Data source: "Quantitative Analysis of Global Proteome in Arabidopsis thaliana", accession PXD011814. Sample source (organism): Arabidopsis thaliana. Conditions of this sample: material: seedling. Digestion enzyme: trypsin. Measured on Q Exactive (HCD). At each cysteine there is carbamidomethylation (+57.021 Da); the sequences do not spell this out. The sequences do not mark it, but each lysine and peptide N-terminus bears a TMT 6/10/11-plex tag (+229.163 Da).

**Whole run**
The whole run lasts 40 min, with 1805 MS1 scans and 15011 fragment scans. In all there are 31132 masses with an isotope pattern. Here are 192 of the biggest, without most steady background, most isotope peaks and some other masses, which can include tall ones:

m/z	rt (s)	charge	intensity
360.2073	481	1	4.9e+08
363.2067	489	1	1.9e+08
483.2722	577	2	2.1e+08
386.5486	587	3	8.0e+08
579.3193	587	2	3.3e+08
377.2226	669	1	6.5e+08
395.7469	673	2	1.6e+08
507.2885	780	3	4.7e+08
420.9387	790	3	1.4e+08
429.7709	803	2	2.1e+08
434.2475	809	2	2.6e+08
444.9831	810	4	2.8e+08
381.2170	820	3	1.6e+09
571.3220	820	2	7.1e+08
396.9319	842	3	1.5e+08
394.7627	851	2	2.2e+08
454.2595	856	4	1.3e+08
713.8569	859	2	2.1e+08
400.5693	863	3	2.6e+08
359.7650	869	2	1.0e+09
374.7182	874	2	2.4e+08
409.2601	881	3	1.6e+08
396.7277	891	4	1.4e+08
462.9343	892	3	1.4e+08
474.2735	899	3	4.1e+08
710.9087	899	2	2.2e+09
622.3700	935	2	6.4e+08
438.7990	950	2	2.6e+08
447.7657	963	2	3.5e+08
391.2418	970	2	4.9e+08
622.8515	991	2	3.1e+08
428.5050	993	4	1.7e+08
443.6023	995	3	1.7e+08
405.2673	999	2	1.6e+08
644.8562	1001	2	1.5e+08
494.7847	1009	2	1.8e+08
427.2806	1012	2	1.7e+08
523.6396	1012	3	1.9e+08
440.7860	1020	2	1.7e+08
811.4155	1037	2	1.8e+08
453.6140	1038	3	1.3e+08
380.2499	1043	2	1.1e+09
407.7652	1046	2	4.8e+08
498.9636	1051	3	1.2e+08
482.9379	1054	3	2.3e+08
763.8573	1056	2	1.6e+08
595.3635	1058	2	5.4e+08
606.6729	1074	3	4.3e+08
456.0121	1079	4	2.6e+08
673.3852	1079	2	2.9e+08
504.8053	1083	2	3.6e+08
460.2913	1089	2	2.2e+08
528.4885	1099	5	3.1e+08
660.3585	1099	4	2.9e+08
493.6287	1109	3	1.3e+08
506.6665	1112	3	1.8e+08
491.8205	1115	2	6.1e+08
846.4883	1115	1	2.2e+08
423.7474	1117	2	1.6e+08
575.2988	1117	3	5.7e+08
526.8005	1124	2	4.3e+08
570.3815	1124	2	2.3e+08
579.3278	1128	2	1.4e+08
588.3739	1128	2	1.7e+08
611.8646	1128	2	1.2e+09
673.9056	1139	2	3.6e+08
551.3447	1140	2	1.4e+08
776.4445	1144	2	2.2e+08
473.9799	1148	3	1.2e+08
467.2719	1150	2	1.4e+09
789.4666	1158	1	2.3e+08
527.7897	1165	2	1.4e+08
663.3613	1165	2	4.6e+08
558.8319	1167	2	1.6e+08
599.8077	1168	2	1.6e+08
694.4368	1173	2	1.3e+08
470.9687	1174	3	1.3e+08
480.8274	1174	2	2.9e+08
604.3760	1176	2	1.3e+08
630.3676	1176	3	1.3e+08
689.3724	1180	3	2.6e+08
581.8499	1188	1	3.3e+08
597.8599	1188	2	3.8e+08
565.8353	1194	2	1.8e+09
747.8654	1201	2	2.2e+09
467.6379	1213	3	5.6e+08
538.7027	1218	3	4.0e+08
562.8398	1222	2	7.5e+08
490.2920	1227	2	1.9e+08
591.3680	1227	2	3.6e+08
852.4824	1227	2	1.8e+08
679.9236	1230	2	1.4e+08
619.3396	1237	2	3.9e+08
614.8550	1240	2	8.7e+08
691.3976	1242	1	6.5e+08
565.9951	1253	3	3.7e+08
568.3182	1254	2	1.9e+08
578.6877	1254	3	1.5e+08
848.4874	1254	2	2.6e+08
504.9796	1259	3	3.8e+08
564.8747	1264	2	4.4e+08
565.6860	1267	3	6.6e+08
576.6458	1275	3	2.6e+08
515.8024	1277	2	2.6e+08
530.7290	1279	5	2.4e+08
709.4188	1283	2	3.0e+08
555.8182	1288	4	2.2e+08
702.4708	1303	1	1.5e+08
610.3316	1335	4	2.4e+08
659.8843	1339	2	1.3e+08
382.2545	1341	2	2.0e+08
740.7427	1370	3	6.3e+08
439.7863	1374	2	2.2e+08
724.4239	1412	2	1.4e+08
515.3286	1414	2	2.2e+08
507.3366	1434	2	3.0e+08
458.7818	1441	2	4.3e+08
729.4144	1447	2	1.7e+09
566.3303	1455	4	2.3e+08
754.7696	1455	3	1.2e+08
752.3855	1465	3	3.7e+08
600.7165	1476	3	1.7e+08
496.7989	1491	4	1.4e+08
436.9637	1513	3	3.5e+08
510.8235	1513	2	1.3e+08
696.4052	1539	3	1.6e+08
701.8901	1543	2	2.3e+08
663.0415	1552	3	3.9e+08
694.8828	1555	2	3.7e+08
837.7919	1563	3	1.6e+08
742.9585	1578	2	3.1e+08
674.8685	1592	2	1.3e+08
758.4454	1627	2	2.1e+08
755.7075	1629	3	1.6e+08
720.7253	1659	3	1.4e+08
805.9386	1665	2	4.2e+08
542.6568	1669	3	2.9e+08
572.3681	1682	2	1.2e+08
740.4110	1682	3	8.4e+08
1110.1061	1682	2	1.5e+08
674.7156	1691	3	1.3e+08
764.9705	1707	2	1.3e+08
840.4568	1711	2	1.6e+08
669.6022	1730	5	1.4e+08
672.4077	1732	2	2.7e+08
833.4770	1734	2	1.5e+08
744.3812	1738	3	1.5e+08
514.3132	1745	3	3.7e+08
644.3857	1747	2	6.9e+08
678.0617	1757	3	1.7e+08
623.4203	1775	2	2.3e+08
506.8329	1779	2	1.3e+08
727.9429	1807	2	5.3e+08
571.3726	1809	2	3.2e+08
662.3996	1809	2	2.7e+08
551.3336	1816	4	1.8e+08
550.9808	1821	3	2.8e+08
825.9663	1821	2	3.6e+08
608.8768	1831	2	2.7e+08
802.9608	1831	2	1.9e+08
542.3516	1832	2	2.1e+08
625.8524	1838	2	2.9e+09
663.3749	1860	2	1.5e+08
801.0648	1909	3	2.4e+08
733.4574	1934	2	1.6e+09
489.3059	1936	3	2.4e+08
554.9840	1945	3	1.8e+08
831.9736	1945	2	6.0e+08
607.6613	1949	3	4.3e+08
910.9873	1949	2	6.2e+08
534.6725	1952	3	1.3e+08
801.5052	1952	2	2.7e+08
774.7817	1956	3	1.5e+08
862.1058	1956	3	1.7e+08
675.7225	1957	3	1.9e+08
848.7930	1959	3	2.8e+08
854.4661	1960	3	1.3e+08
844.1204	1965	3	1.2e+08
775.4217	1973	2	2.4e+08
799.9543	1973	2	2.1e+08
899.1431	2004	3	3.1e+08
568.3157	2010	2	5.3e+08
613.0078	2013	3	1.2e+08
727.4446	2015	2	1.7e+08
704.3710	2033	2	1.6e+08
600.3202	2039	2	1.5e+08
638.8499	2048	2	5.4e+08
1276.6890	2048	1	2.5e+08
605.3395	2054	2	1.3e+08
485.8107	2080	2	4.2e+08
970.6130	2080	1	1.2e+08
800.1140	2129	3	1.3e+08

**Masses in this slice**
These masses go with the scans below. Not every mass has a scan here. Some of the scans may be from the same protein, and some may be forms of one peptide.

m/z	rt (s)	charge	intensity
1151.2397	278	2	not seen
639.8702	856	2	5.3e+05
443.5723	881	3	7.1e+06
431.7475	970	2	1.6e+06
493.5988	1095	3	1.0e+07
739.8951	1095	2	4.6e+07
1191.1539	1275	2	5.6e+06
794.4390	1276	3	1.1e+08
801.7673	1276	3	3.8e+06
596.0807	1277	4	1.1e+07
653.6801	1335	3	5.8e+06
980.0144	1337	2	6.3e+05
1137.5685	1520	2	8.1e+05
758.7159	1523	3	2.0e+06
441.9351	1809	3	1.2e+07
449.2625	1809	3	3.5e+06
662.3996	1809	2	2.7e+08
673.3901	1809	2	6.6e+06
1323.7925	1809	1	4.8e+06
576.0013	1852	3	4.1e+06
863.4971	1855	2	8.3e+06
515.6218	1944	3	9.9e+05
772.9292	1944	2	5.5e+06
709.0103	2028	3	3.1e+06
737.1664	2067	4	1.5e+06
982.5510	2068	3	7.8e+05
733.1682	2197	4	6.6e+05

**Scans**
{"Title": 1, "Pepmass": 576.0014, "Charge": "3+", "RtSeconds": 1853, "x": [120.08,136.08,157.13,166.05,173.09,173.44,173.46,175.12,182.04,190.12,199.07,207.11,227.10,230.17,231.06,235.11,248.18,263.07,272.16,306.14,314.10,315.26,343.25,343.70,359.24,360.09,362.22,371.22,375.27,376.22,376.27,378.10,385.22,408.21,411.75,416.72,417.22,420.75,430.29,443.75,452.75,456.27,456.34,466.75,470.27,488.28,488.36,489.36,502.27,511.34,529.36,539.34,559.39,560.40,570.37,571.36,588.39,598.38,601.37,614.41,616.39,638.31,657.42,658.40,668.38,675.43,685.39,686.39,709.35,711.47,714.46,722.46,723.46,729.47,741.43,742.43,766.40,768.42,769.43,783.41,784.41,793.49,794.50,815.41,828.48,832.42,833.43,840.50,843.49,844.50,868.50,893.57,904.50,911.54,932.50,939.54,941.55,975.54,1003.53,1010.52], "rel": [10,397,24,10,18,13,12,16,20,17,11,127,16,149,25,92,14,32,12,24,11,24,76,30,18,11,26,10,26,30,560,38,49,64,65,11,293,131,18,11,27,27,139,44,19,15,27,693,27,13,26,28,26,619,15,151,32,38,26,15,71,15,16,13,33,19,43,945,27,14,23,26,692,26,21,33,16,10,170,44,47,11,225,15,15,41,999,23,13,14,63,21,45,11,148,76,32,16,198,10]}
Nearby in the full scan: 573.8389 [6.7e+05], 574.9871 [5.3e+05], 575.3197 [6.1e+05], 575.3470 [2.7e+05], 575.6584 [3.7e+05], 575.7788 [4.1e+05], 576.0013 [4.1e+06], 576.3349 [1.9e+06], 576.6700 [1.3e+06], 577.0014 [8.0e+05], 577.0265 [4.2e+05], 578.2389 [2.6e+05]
Putative peptide: LIDDM(+15.99)VAYALK
How sure: very strong
Peak identities:
833.43	b5
686.39	b4
489.36	y2
723.46	y4
560.40	y3
376.27	y1
136.08	Imm-Y
794.50	y5
1003.53	b7
769.43	b5-CH4SO
571.36	b3
230.17	cleaved tag
932.50	b6
456.34	b2
207.11	internal AY-CO
235.11	internal AY
343.25	b1
939.54	b7-CH4SO
868.50	b6-CH4SO
904.50	a6
378.10	internal DDM(+15.99)
668.38	b4-H2O
263.07	internal DM(+15.99)
231.06	internal DD
315.26	a1
306.14	internal AYA
893.57	y6
975.54	a7
815.41	b5-H2O
658.40	a4

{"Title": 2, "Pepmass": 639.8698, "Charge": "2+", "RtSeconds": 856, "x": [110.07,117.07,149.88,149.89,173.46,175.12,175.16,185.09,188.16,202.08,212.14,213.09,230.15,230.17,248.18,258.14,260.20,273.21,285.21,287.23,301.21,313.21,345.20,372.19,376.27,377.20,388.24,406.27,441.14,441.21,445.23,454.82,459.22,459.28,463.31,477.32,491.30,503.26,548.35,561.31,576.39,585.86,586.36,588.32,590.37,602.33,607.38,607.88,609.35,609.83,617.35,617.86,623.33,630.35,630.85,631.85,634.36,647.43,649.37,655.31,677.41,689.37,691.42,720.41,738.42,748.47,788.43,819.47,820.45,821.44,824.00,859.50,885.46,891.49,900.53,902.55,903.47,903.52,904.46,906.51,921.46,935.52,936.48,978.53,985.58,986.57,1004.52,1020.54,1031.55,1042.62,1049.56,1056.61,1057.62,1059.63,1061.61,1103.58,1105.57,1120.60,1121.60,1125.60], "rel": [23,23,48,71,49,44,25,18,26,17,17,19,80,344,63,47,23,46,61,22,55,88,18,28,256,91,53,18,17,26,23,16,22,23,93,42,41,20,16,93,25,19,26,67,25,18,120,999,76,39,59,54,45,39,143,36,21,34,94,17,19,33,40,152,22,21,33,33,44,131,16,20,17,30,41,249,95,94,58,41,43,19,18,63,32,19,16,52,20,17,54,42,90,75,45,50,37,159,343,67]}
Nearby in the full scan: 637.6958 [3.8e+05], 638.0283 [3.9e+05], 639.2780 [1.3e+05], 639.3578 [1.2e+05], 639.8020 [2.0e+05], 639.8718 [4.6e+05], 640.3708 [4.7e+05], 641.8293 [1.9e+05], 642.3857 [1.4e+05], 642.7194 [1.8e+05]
Putative peptide: ASAETVDK
How sure: very strong
Peak identities:
230.17	cleaved tag
376.27	y1
630.85	precursor-H2O++
903.47	b7
588.32	b4
978.53	y7
301.21	b1
388.24	b2
273.21	a1
820.45	y5
491.30	y2
691.42	y4
788.43	b6
689.37	b5
891.49	y6
590.37	y3
459.28	b3
885.46	b7-H2O

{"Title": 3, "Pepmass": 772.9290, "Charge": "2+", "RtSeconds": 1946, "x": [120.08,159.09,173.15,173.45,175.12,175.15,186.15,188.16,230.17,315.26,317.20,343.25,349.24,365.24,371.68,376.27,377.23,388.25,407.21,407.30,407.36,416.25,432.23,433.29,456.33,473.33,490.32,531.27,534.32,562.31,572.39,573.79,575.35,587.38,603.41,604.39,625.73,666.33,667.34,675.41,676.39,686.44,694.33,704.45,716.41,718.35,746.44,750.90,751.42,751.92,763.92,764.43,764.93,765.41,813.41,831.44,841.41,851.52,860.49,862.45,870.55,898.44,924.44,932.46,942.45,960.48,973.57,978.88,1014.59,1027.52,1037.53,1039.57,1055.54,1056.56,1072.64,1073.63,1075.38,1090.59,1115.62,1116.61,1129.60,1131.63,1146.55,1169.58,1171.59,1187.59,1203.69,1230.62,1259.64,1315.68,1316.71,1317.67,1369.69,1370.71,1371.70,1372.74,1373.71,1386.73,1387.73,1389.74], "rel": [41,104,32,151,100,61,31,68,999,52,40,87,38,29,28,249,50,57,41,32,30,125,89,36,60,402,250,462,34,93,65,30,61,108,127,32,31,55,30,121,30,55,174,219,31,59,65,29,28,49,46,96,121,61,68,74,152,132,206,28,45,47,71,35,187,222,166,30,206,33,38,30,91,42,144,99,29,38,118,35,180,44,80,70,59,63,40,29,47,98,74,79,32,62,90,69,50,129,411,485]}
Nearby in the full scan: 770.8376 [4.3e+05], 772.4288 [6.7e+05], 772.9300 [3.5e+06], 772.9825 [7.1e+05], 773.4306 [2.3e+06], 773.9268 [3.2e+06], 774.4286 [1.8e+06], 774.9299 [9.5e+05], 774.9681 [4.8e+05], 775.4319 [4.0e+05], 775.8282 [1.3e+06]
Putative peptide: WDYFTINK
How sure: very strong
Peak identities:
230.17	cleaved tag
531.27	b2
490.32	y2
376.27	y1
704.45	y4
1014.59	y6
942.45	b5
1129.60	y7
694.33	b3
841.41	b4
851.52	y5
603.41	y3
416.25	b1
159.09	Imm-W
1055.54	b6
924.44	b5-H2O
1169.58	b7
813.41	a4
388.25	a1
686.44	y4-H2O
763.92	precursor-H2O++
120.08	Imm-F
1037.53	b6-H2O

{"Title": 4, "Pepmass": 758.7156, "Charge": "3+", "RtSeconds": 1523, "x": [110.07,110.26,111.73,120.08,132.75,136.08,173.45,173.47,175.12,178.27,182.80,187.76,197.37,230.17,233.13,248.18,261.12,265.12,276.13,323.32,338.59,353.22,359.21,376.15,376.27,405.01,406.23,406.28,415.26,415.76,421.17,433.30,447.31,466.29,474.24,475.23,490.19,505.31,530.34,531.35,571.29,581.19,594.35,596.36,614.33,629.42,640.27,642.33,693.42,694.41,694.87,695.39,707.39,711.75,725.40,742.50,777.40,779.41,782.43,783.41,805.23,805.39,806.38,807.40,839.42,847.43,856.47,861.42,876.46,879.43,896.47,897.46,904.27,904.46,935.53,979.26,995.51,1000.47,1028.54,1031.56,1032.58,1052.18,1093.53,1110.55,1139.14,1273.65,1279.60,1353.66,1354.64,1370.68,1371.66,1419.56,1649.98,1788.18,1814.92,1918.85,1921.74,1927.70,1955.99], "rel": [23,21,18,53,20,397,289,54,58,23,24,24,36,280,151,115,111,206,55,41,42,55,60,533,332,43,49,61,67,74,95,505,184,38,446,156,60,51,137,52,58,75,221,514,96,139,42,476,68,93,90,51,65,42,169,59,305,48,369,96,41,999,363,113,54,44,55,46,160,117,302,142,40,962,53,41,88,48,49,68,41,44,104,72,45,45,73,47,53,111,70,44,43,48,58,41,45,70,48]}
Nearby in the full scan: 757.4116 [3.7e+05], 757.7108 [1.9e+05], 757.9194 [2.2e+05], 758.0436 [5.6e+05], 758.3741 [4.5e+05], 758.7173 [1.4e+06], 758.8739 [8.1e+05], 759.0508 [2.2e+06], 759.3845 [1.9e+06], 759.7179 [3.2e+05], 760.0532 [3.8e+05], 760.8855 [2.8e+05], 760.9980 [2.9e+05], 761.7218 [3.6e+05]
Putative peptide: EDPAYVPYDVNGEYGK
How sure: very strong
Peak identities:
805.39	b5
904.46	b6
376.15	internal PYD
596.36	y3
433.30	y2
642.33	b4
474.24	b2
136.08	Imm-Y
782.43	y5
376.27	y1
777.40	a5
896.47	y6
230.17	cleaved tag
725.40	y4
233.13	internal PY-CO
879.43	y6-NH3
261.12	internal PY
1370.68	y10
1093.53	y8-NH3
614.33	a4
1279.60	b9
1110.55	y8
707.39	y4-H2O
359.21	b1
571.29	b3
1353.66	y10-NH3

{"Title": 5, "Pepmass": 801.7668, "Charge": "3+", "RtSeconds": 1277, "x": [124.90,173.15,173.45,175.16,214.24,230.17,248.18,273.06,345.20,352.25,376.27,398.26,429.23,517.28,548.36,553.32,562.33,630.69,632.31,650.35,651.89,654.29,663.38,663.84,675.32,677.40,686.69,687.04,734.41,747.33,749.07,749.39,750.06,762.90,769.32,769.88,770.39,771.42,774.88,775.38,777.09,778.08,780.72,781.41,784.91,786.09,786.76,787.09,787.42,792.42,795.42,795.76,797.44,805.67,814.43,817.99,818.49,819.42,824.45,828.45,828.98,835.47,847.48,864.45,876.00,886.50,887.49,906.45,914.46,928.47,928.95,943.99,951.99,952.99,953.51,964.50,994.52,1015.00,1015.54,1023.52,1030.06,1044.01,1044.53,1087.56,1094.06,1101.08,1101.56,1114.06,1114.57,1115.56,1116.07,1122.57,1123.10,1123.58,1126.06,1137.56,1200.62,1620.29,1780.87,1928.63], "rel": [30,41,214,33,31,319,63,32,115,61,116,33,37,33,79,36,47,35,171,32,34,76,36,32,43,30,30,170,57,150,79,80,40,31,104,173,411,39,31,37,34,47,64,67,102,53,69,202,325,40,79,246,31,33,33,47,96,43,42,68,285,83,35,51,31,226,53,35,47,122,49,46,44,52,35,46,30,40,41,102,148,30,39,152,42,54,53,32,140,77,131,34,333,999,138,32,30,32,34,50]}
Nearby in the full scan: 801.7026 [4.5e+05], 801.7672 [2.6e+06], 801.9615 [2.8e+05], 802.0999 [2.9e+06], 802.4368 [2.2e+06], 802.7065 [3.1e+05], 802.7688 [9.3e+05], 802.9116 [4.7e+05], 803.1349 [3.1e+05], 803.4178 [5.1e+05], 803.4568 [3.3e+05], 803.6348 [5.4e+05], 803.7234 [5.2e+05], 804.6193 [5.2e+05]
Putative peptide: unknown

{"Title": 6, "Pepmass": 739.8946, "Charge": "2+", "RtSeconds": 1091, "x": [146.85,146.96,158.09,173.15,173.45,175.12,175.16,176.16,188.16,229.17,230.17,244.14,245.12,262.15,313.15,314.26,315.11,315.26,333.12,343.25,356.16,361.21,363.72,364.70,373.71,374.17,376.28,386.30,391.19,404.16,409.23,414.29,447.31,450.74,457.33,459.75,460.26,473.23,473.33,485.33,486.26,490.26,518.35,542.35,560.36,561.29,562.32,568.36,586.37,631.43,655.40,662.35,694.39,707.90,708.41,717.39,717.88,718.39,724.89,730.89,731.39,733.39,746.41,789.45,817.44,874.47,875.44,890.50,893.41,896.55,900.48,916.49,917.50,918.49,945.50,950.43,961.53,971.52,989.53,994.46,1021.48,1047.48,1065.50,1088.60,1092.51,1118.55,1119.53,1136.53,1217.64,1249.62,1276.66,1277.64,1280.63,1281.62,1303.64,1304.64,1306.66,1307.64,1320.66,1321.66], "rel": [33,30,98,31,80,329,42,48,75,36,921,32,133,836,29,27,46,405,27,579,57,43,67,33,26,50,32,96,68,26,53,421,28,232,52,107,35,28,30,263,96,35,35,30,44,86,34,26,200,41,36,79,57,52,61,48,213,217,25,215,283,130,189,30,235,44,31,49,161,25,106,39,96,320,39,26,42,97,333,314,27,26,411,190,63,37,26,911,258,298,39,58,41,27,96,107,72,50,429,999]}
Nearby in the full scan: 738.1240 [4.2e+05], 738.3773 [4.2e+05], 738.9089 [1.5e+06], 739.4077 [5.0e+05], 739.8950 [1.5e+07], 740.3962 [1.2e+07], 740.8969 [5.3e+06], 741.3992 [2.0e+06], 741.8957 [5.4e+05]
Putative peptide: LAATCATAVESR
How sure: very strong
Peak identities:
230.17	cleaved tag
1136.53	y11
262.15	y2
343.25	b1
414.29	b2
1065.50	y10
315.26	a1
989.53	b8
175.12	y1
918.49	b7
994.46	y9
731.39	precursor-H2O++ isotope
485.33	b3
1217.64	b10
817.44	b6
730.89	precursor-H2O++
586.37	b4
1088.60	b9
746.41	b5
893.41	y8
245.12	y2-NH3
733.39	y7
900.48	b7-H2O
158.09	y1-NH3
971.52	b8-H2O
386.30	a2
662.35	y6
391.19	y3
457.33	a3
374.17	y3-NH3
890.50	a7
315.11	internal ATC-H2O
961.53	a8
490.26	y4
244.14	y2-H2O
789.45	a6
473.23	y4-NH3
333.12	internal ATC
404.16	internal AATC
1047.48	y10-H2O
568.36	b4-H2O

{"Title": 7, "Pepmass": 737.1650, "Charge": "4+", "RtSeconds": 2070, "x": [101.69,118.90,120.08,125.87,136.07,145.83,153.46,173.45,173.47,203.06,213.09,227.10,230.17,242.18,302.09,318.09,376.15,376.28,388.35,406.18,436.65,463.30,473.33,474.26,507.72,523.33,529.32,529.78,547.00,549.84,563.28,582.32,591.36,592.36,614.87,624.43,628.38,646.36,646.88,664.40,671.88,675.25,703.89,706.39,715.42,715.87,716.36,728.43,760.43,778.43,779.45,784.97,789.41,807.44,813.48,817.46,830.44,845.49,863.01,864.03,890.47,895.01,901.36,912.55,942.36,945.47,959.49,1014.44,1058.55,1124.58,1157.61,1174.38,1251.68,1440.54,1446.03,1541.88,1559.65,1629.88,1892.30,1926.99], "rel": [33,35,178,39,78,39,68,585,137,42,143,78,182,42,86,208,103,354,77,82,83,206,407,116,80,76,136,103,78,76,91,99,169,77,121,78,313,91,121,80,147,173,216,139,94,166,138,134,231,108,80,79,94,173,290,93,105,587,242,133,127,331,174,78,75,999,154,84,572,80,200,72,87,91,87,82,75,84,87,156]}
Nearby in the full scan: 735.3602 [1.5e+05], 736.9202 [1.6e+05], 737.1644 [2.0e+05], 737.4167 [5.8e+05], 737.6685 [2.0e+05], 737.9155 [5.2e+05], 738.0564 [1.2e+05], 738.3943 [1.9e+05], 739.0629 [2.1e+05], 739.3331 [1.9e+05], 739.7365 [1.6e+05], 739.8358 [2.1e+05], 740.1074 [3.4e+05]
Putative peptide: GELVSDDLVVGIIDEAM(+15.99)NKPK
How sure: very strong
Peak identities:
945.47	b7
845.49	y11++
1058.55	b8
473.33	y2
376.28	y1
895.01	y12++
628.38	b4
813.48	y11-CH4SO++
760.43	y9++
703.89	y8++
318.09	internal SDD
1157.61	b9
230.17	cleaved tag
529.32	b3
728.43	y9-CH4SO++
830.44	b6
715.42	b5

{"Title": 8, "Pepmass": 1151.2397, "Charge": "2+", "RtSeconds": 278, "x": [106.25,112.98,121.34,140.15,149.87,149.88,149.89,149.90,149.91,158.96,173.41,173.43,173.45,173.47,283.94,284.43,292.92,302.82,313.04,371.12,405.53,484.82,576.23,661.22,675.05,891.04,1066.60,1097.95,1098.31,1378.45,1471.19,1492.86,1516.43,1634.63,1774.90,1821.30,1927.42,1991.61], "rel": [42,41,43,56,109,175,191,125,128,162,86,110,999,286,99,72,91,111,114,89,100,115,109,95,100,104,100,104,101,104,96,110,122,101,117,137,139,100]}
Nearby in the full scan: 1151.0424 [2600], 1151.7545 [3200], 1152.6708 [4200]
Putative peptide: unknown

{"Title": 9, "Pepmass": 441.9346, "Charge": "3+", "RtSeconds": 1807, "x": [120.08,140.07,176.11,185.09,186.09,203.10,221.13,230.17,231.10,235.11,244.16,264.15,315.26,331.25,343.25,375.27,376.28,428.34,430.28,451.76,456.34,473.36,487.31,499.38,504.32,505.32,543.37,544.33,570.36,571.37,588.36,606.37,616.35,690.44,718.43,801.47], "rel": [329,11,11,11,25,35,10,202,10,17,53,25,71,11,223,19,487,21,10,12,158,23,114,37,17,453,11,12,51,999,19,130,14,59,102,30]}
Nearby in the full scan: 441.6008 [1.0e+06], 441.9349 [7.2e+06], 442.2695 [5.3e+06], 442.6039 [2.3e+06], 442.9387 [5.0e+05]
Putative peptide: LLDFTEK
How sure: very strong
Peak identities:
571.37	b3
376.28	y1
505.32	y2
120.08	Imm-F
343.25	b1
230.17	cleaved tag
456.34	b2
606.37	y3
487.31	y2-H2O
718.43	b4
315.26	a1
690.44	a4
244.16	y2-H2O++
203.10	internal TE-CO
801.47	b5-H2O
428.34	a2
588.36	y3-H2O
543.37	a3
231.10	internal TE

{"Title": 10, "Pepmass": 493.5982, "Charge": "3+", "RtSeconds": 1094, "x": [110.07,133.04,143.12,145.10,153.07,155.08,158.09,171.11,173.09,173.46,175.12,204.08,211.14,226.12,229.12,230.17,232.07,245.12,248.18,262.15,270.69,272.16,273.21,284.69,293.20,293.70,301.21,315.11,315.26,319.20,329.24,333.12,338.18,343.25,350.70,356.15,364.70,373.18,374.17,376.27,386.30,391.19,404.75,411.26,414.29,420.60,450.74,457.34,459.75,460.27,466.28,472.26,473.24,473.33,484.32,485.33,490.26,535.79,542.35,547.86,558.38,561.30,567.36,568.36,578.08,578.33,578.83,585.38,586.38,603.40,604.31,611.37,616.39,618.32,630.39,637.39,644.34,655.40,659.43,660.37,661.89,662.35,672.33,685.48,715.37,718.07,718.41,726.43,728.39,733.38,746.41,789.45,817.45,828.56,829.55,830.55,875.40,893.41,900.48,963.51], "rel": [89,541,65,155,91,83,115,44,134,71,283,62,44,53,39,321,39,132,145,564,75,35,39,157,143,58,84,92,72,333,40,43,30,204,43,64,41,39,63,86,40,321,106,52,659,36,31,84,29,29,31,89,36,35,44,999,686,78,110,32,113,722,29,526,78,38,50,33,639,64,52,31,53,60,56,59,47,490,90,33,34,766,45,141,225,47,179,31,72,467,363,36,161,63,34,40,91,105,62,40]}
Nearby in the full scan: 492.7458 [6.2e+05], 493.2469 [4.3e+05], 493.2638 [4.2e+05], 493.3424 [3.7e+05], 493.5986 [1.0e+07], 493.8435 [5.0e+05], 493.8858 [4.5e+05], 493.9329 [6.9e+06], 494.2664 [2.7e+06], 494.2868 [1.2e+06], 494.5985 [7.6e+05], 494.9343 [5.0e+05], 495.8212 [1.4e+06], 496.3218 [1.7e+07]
Same neutral mass as scan 6, in a different charge state and at about the same time. Shared peaks include scan 6's b6, y1, y2, y3, y4, y6, y7 and y8.
Putative peptide: LAATCATAVESR
How sure: very strong
Peak identities:
485.33	b3
662.35	y6
561.30	y5
490.26	y4
414.29	b2
586.38	b4
262.15	y2
133.04	Imm-C(cam)
568.36	b4-H2O
733.38	y7
746.41	b5
230.17	cleaved tag
391.19	y3
175.12	y1
715.37	y7-H2O
343.25	b1
718.41	a5
817.45	b6
145.10	internal AT-CO
173.09	internal AT
245.12	y2-NH3
158.09	y1-NH3
558.38	a4
893.41	y8
315.11	internal ATC-H2O
875.40	y8-H2O
457.34	a3
155.08	internal AT-H2O
728.39	b5-H2O
315.26	a1
143.12	internal AV-CO
374.17	y3-NH3
204.08	internal CA-CO
900.48	b7-H2O
644.34	y6-H2O
171.11	internal AV
333.12	internal ATC
386.30	a2
373.18	y3-H2O
232.07	internal CA
229.12	internal VE
789.45	a6
272.16	internal TAV

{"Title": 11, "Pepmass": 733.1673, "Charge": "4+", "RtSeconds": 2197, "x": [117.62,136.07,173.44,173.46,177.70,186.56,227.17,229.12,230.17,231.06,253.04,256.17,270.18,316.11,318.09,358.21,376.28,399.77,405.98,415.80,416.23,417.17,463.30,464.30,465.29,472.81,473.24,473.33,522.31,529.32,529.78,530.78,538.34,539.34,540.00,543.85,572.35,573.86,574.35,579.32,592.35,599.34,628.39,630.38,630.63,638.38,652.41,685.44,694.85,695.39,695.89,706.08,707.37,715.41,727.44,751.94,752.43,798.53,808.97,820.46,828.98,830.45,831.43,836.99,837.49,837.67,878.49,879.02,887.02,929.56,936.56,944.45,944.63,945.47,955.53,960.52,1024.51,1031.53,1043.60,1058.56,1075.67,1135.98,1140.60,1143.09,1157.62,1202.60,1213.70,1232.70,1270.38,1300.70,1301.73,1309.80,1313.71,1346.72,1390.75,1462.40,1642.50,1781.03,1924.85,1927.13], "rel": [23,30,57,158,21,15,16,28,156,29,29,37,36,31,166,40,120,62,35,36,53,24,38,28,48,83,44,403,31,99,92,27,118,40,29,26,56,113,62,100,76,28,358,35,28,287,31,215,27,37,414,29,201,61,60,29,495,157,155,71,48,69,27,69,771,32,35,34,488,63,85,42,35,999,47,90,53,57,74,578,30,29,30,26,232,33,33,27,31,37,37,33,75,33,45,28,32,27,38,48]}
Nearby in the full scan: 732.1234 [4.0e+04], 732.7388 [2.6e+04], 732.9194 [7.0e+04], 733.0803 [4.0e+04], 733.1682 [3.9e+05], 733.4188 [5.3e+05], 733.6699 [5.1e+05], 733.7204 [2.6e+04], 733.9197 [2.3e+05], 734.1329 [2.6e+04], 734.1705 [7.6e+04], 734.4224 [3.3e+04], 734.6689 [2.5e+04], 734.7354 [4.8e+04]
Relative to scan 7, this peptide measures about 15.99 Da lighter. The peaks in common include that scan's b4, b5, b6, b7, b8, b9, y1 and y2. Shifted by that mass, divided by the ion's charge: that scan's y8++ to 695.89, y9++ to 752.43, y11++ to 837.49, y12++ to 887.02.
Putative peptide: GELVSDDLVVGIIDEAMNKPK
How sure: very strong
Peak identities:
945.47	b7
837.49	y11++
1058.56	b8
752.43	y9++
887.02	y12++
695.89	y8++
473.33	y2
628.39	b4
638.38	y7++
1157.62	b9
318.09	internal SDD
230.17	cleaved tag
808.97	y10++
376.28	y1
538.34	y5++
573.86	y6++
529.32	b3
936.56	y13++
472.81	y4++
1313.71	b11
830.45	b6
715.41	b5
416.23	b2
828.98	y11-NH3++
1390.75	y8
256.17	internal VVG
270.18	internal VGI
415.80	y3++
944.63	y4
1075.67	y5
231.06	internal DD
464.30	y4-NH3++
229.12	internal DL
227.17	internal II

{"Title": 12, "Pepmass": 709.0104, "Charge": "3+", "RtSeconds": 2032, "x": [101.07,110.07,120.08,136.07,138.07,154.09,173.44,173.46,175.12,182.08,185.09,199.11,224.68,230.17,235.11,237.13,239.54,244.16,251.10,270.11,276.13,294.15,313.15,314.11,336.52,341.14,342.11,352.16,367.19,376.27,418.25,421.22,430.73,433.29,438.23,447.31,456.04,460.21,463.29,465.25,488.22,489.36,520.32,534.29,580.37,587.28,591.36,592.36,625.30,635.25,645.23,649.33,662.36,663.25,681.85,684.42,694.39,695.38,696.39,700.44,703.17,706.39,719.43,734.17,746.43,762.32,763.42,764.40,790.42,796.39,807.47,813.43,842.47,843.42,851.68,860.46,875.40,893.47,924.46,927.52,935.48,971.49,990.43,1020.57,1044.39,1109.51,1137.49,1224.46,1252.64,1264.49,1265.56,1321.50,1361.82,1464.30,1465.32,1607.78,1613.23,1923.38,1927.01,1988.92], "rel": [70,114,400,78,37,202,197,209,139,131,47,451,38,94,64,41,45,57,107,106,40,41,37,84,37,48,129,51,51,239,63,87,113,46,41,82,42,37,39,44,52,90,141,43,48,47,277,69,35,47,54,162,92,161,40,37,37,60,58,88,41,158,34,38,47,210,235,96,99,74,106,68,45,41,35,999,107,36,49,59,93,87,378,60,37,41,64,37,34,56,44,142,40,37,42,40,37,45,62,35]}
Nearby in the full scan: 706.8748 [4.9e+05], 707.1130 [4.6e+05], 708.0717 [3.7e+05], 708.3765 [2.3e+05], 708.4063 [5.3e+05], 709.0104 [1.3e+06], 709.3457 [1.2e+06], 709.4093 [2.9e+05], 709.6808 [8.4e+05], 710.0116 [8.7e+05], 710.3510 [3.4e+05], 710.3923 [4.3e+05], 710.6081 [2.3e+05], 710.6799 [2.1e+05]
Putative peptide: unknown

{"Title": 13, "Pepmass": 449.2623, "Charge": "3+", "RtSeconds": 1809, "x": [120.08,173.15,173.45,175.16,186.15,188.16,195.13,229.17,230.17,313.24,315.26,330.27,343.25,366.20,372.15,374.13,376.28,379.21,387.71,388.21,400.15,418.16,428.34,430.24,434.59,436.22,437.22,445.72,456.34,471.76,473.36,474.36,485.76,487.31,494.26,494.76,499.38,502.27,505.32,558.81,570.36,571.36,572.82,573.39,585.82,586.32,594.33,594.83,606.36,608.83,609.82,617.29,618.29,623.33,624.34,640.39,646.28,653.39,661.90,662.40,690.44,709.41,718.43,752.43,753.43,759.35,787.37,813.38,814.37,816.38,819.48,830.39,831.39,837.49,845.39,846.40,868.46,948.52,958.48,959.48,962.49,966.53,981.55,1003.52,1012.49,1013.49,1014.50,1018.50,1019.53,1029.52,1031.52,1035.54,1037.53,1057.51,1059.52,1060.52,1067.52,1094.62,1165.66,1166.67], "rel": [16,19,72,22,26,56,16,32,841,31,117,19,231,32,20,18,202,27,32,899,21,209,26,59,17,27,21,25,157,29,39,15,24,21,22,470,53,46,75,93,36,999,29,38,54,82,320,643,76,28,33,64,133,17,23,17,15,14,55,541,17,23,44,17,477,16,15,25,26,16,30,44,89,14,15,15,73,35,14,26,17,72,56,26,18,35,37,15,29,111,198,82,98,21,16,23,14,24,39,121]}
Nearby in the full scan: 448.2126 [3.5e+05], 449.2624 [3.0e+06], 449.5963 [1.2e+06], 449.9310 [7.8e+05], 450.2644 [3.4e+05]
Compared with scan 9, the neutral mass is about 21.98 Da heavier. Shared peaks include that scan's b1, b2, b3, b4 and y1.
Putative peptide: LLDFTEK, carrying a sodium ion in place of a proton (+21.982 Da) at an undetermined site
How sure: strong
Peak identities:
571.36	b3
388.21	y4++
230.17	cleaved tag
343.25	b1
376.28	y1
456.34	b2
315.26	a1
502.27	y6++
718.43	b4
819.48	b5
379.21	y4-H2O++
1003.52	y6
428.34	a2
445.72	y5++
400.15	internal FTE(+21.98)
690.44	a4
120.08	Imm-F

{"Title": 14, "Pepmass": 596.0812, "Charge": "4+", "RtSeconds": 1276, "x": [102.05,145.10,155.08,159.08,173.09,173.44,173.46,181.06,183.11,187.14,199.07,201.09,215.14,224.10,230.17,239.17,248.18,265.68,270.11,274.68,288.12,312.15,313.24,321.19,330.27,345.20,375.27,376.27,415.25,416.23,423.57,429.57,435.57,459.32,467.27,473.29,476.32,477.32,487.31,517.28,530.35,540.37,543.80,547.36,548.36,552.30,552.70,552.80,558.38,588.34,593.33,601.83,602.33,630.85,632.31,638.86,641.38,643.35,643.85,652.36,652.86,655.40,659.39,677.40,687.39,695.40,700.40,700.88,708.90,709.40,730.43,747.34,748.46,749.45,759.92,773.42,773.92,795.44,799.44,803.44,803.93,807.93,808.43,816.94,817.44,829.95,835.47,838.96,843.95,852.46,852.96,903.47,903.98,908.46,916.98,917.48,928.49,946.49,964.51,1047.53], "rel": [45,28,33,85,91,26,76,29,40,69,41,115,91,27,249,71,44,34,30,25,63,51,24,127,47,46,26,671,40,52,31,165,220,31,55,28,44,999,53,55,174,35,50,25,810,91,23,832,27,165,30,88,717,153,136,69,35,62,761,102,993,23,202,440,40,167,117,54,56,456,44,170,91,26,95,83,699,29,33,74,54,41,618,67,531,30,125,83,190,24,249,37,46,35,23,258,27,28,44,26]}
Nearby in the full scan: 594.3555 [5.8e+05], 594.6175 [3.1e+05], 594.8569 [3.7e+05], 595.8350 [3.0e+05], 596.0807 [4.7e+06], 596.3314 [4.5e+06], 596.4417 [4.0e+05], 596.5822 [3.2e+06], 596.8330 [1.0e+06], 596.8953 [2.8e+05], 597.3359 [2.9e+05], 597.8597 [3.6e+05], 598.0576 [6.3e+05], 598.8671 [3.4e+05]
Putative peptide: DATDDKVTIESAEATK
How sure: very strong
Peak identities:
477.32	y2
652.86	b8++
552.80	b6++
548.36	y3
643.85	b8-H2O++
602.33	b7++
773.92	b10++
376.27	y1
808.43	b11-H2O++
817.44	b11++
709.40	b9++
677.40	y4
917.48	b13++
230.17	cleaved tag
852.96	b12++
659.39	y4-H2O
843.95	b12-H2O++
530.35	y3-H2O
747.34	b5
630.85	y10-NH3++
632.31	b4
835.47	y6
700.40	b9-H2O++
201.09	internal AE
215.14	internal TI
173.09	internal AT
159.08	internal SA
239.17	y2++
187.14	internal TI-CO
288.12	internal ATD
517.28	b3
700.88	b9-NH3++
416.23	b2
543.80	b6-H2O++
345.20	b1
102.05	Imm-E
964.51	y7
730.43	y5-H2O
687.39	internal DDKV
540.37	internal KVT-H2O
908.46	b13-H2O++
265.68	y3-H2O++
155.08	internal AT-H2O
459.32	y2-H2O
270.11	internal ATD-H2O
593.33	b7-H2O++
946.49	y7-H2O
473.29	internal DK
145.10	internal AT-CO
558.38	internal KVT
274.68	y3++

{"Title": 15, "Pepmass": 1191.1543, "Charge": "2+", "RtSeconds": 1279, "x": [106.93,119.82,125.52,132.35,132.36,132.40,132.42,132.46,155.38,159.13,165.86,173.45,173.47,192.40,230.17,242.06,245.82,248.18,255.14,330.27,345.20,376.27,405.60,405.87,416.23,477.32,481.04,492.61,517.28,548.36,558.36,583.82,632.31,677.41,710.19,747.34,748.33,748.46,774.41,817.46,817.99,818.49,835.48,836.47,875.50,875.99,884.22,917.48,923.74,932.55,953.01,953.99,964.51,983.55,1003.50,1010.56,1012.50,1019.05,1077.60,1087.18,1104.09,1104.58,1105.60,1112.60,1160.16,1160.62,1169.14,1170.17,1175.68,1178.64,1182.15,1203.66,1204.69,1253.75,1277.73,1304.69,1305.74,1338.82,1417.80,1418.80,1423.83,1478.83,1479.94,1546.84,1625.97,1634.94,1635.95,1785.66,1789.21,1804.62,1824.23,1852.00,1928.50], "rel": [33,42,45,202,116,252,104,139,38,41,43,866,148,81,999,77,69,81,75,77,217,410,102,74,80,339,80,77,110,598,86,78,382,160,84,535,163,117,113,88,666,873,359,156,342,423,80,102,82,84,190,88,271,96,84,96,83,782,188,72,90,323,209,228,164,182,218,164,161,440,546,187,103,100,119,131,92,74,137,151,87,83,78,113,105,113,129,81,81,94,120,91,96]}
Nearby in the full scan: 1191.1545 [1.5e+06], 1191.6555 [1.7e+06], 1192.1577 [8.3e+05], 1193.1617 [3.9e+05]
The same neutral mass as scan 14, in a different charge state and at about the same time. Shared peaks include scan 14's b5, b13++, y1, y2, y3, y4, y6 and y7.
Putative peptide: DATDDKVTIESAEATK
How sure: very strong
Peak identities:
230.17	cleaved tag
818.49	y11++ isotope
1019.05	y15++
817.99	y11++
548.36	y3
1182.15	precursor-H2O++
747.34	b5
1178.64	y9
875.99	y12++ isotope
376.27	y1
632.31	b4
835.48	y6
875.50	y12++
477.32	y2
1104.58	b6
964.51	y7
345.20	b1
953.01	b14++
1077.60	y8
1203.66	b7
1160.62	y9-H2O
677.41	y4
1418.80	b9 isotope
1417.80	b9
1304.69	b8
1277.73	y10
1546.84	b10
517.28	b3
917.48	b13++
983.55	y14++
1010.56	y15-NH3++
817.46	y6-H2O
1003.50	b15++
416.23	b2

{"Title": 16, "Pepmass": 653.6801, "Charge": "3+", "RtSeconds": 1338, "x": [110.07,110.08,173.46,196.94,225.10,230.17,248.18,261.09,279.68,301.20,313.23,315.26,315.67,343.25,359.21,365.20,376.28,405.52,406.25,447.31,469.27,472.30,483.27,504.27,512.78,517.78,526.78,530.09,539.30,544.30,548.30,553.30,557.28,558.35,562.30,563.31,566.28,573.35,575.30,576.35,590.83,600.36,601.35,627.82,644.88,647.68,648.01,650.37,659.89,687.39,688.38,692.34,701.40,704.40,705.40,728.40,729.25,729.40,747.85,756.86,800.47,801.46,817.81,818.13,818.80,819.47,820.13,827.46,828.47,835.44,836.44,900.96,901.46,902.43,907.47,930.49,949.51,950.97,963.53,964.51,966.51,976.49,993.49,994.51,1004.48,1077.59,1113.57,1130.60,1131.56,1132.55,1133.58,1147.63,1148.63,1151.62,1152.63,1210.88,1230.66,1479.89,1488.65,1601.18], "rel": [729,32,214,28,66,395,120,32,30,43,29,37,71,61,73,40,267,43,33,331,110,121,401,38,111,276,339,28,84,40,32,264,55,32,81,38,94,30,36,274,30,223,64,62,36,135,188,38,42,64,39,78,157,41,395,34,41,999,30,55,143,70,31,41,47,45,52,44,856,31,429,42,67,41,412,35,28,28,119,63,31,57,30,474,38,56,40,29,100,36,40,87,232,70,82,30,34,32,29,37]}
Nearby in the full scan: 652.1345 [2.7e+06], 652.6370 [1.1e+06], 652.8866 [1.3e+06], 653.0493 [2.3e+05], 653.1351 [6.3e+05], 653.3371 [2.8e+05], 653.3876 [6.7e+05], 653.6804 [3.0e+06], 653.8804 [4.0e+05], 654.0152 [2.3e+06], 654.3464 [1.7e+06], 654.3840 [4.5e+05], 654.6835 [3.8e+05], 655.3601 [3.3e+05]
Putative peptide: ELQEVHSAMEEAK
How sure: very strong
Peak identities:
729.40	b4
828.47	b5
110.07	Imm-H
994.51	y7
836.44	y5
907.47	y6
483.27	b6++
230.17	cleaved tag
705.40	y4
526.78	b7++
447.31	y2
517.78	b7-H2O++
576.35	y3
376.28	y1
553.30	b8-H2O++
600.36	b3
648.01	precursor-NH3+++
701.40	a4
800.47	a5
647.68	precursor-H2O+++
472.30	b2
1131.56	y8
566.28	y8++
562.30	b8++
692.34	b10++
359.21	b1
687.39	y4-H2O
627.82	b9++
976.49	y7-H2O
756.86	b11++
557.28	y8-H2O++
261.09	internal ME
558.35	y3-H2O
279.68	y3-H2O++
747.85	b11-H2O++

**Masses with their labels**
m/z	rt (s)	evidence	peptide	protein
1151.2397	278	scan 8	unknown	-
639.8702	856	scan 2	ASAETVDK	ATP:AMP phosphotransferase (A0A7G2FIH1)
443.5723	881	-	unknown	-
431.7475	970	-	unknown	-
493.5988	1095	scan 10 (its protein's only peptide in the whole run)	LAATCATAVESR	DJ1A (rests on one peptide)
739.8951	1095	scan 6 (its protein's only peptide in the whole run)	LAATCATAVESR	DJ1A (rests on one peptide)
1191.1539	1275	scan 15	DATDDKVTIESAEATK	CICDH
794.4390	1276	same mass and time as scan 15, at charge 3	DATDDKVTIESAEATK	CICDH
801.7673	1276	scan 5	unknown	-
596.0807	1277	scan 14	DATDDKVTIESAEATK	CICDH
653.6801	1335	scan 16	ELQEVHSAMEEAK	NUDT3
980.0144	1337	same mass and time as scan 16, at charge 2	ELQEVHSAMEEAK	NUDT3
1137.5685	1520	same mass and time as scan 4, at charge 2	EDPAYVPYDVNGEYGK	NUDT3
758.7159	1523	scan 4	EDPAYVPYDVNGEYGK	NUDT3
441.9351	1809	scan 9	LLDFTEK	CICDH
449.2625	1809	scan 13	LLDFTEK with a sodium ion in place of a proton (+21.982 Da) (unlocalised)	CICDH
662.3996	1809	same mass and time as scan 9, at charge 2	LLDFTEK	CICDH
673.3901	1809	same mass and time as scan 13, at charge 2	LLDFTEK + a sodium ion in place of a proton (+21.982 Da) (site open)	CICDH
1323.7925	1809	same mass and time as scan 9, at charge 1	LLDFTEK	CICDH
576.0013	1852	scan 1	LIDDM(+15.99)VAYALK	CICDH
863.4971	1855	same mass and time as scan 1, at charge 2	LIDDM(+15.99)VAYALK	CICDH
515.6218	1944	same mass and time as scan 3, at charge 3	WDYFTINK	NUDT3
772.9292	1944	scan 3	WDYFTINK	NUDT3
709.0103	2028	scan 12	unknown	-
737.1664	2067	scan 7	GELVSDDLVVGIIDEAM(+15.99)NKPK	ATP:AMP phosphotransferase (A0A7G2FIH1)
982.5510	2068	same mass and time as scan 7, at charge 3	GELVSDDLVVGIIDEAM(+15.99)NKPK	ATP:AMP phosphotransferase (A0A7G2FIH1)
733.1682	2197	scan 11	GELVSDDLVVGIIDEAMNKPK	ATP:AMP phosphotransferase (A0A7G2FIH1)

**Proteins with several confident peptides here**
- Scans 1, 9, 13, 14 and 15: 3 peptides of Cytosolic isocitrate dehydrogenase [NADP] (CICDH, Q9SRZ6). These scans cover residues 52-67, 250-260 and 352-358 of its 410 residues.
- Scans 2, 7 and 11: 2 peptides of ATP:AMP phosphotransferase (AT9943_LOCUS22941, A0A7G2FIH1). These scans cover residues 766-786 and 1861-1868 of its 2539 residues.
- Scans 3, 4 and 16: 3 peptides of Nudix hydrolase 3 (NUDT3, Q8L831). These scans cover residues 162-177, 267-274 and 617-629 of its 772 residues.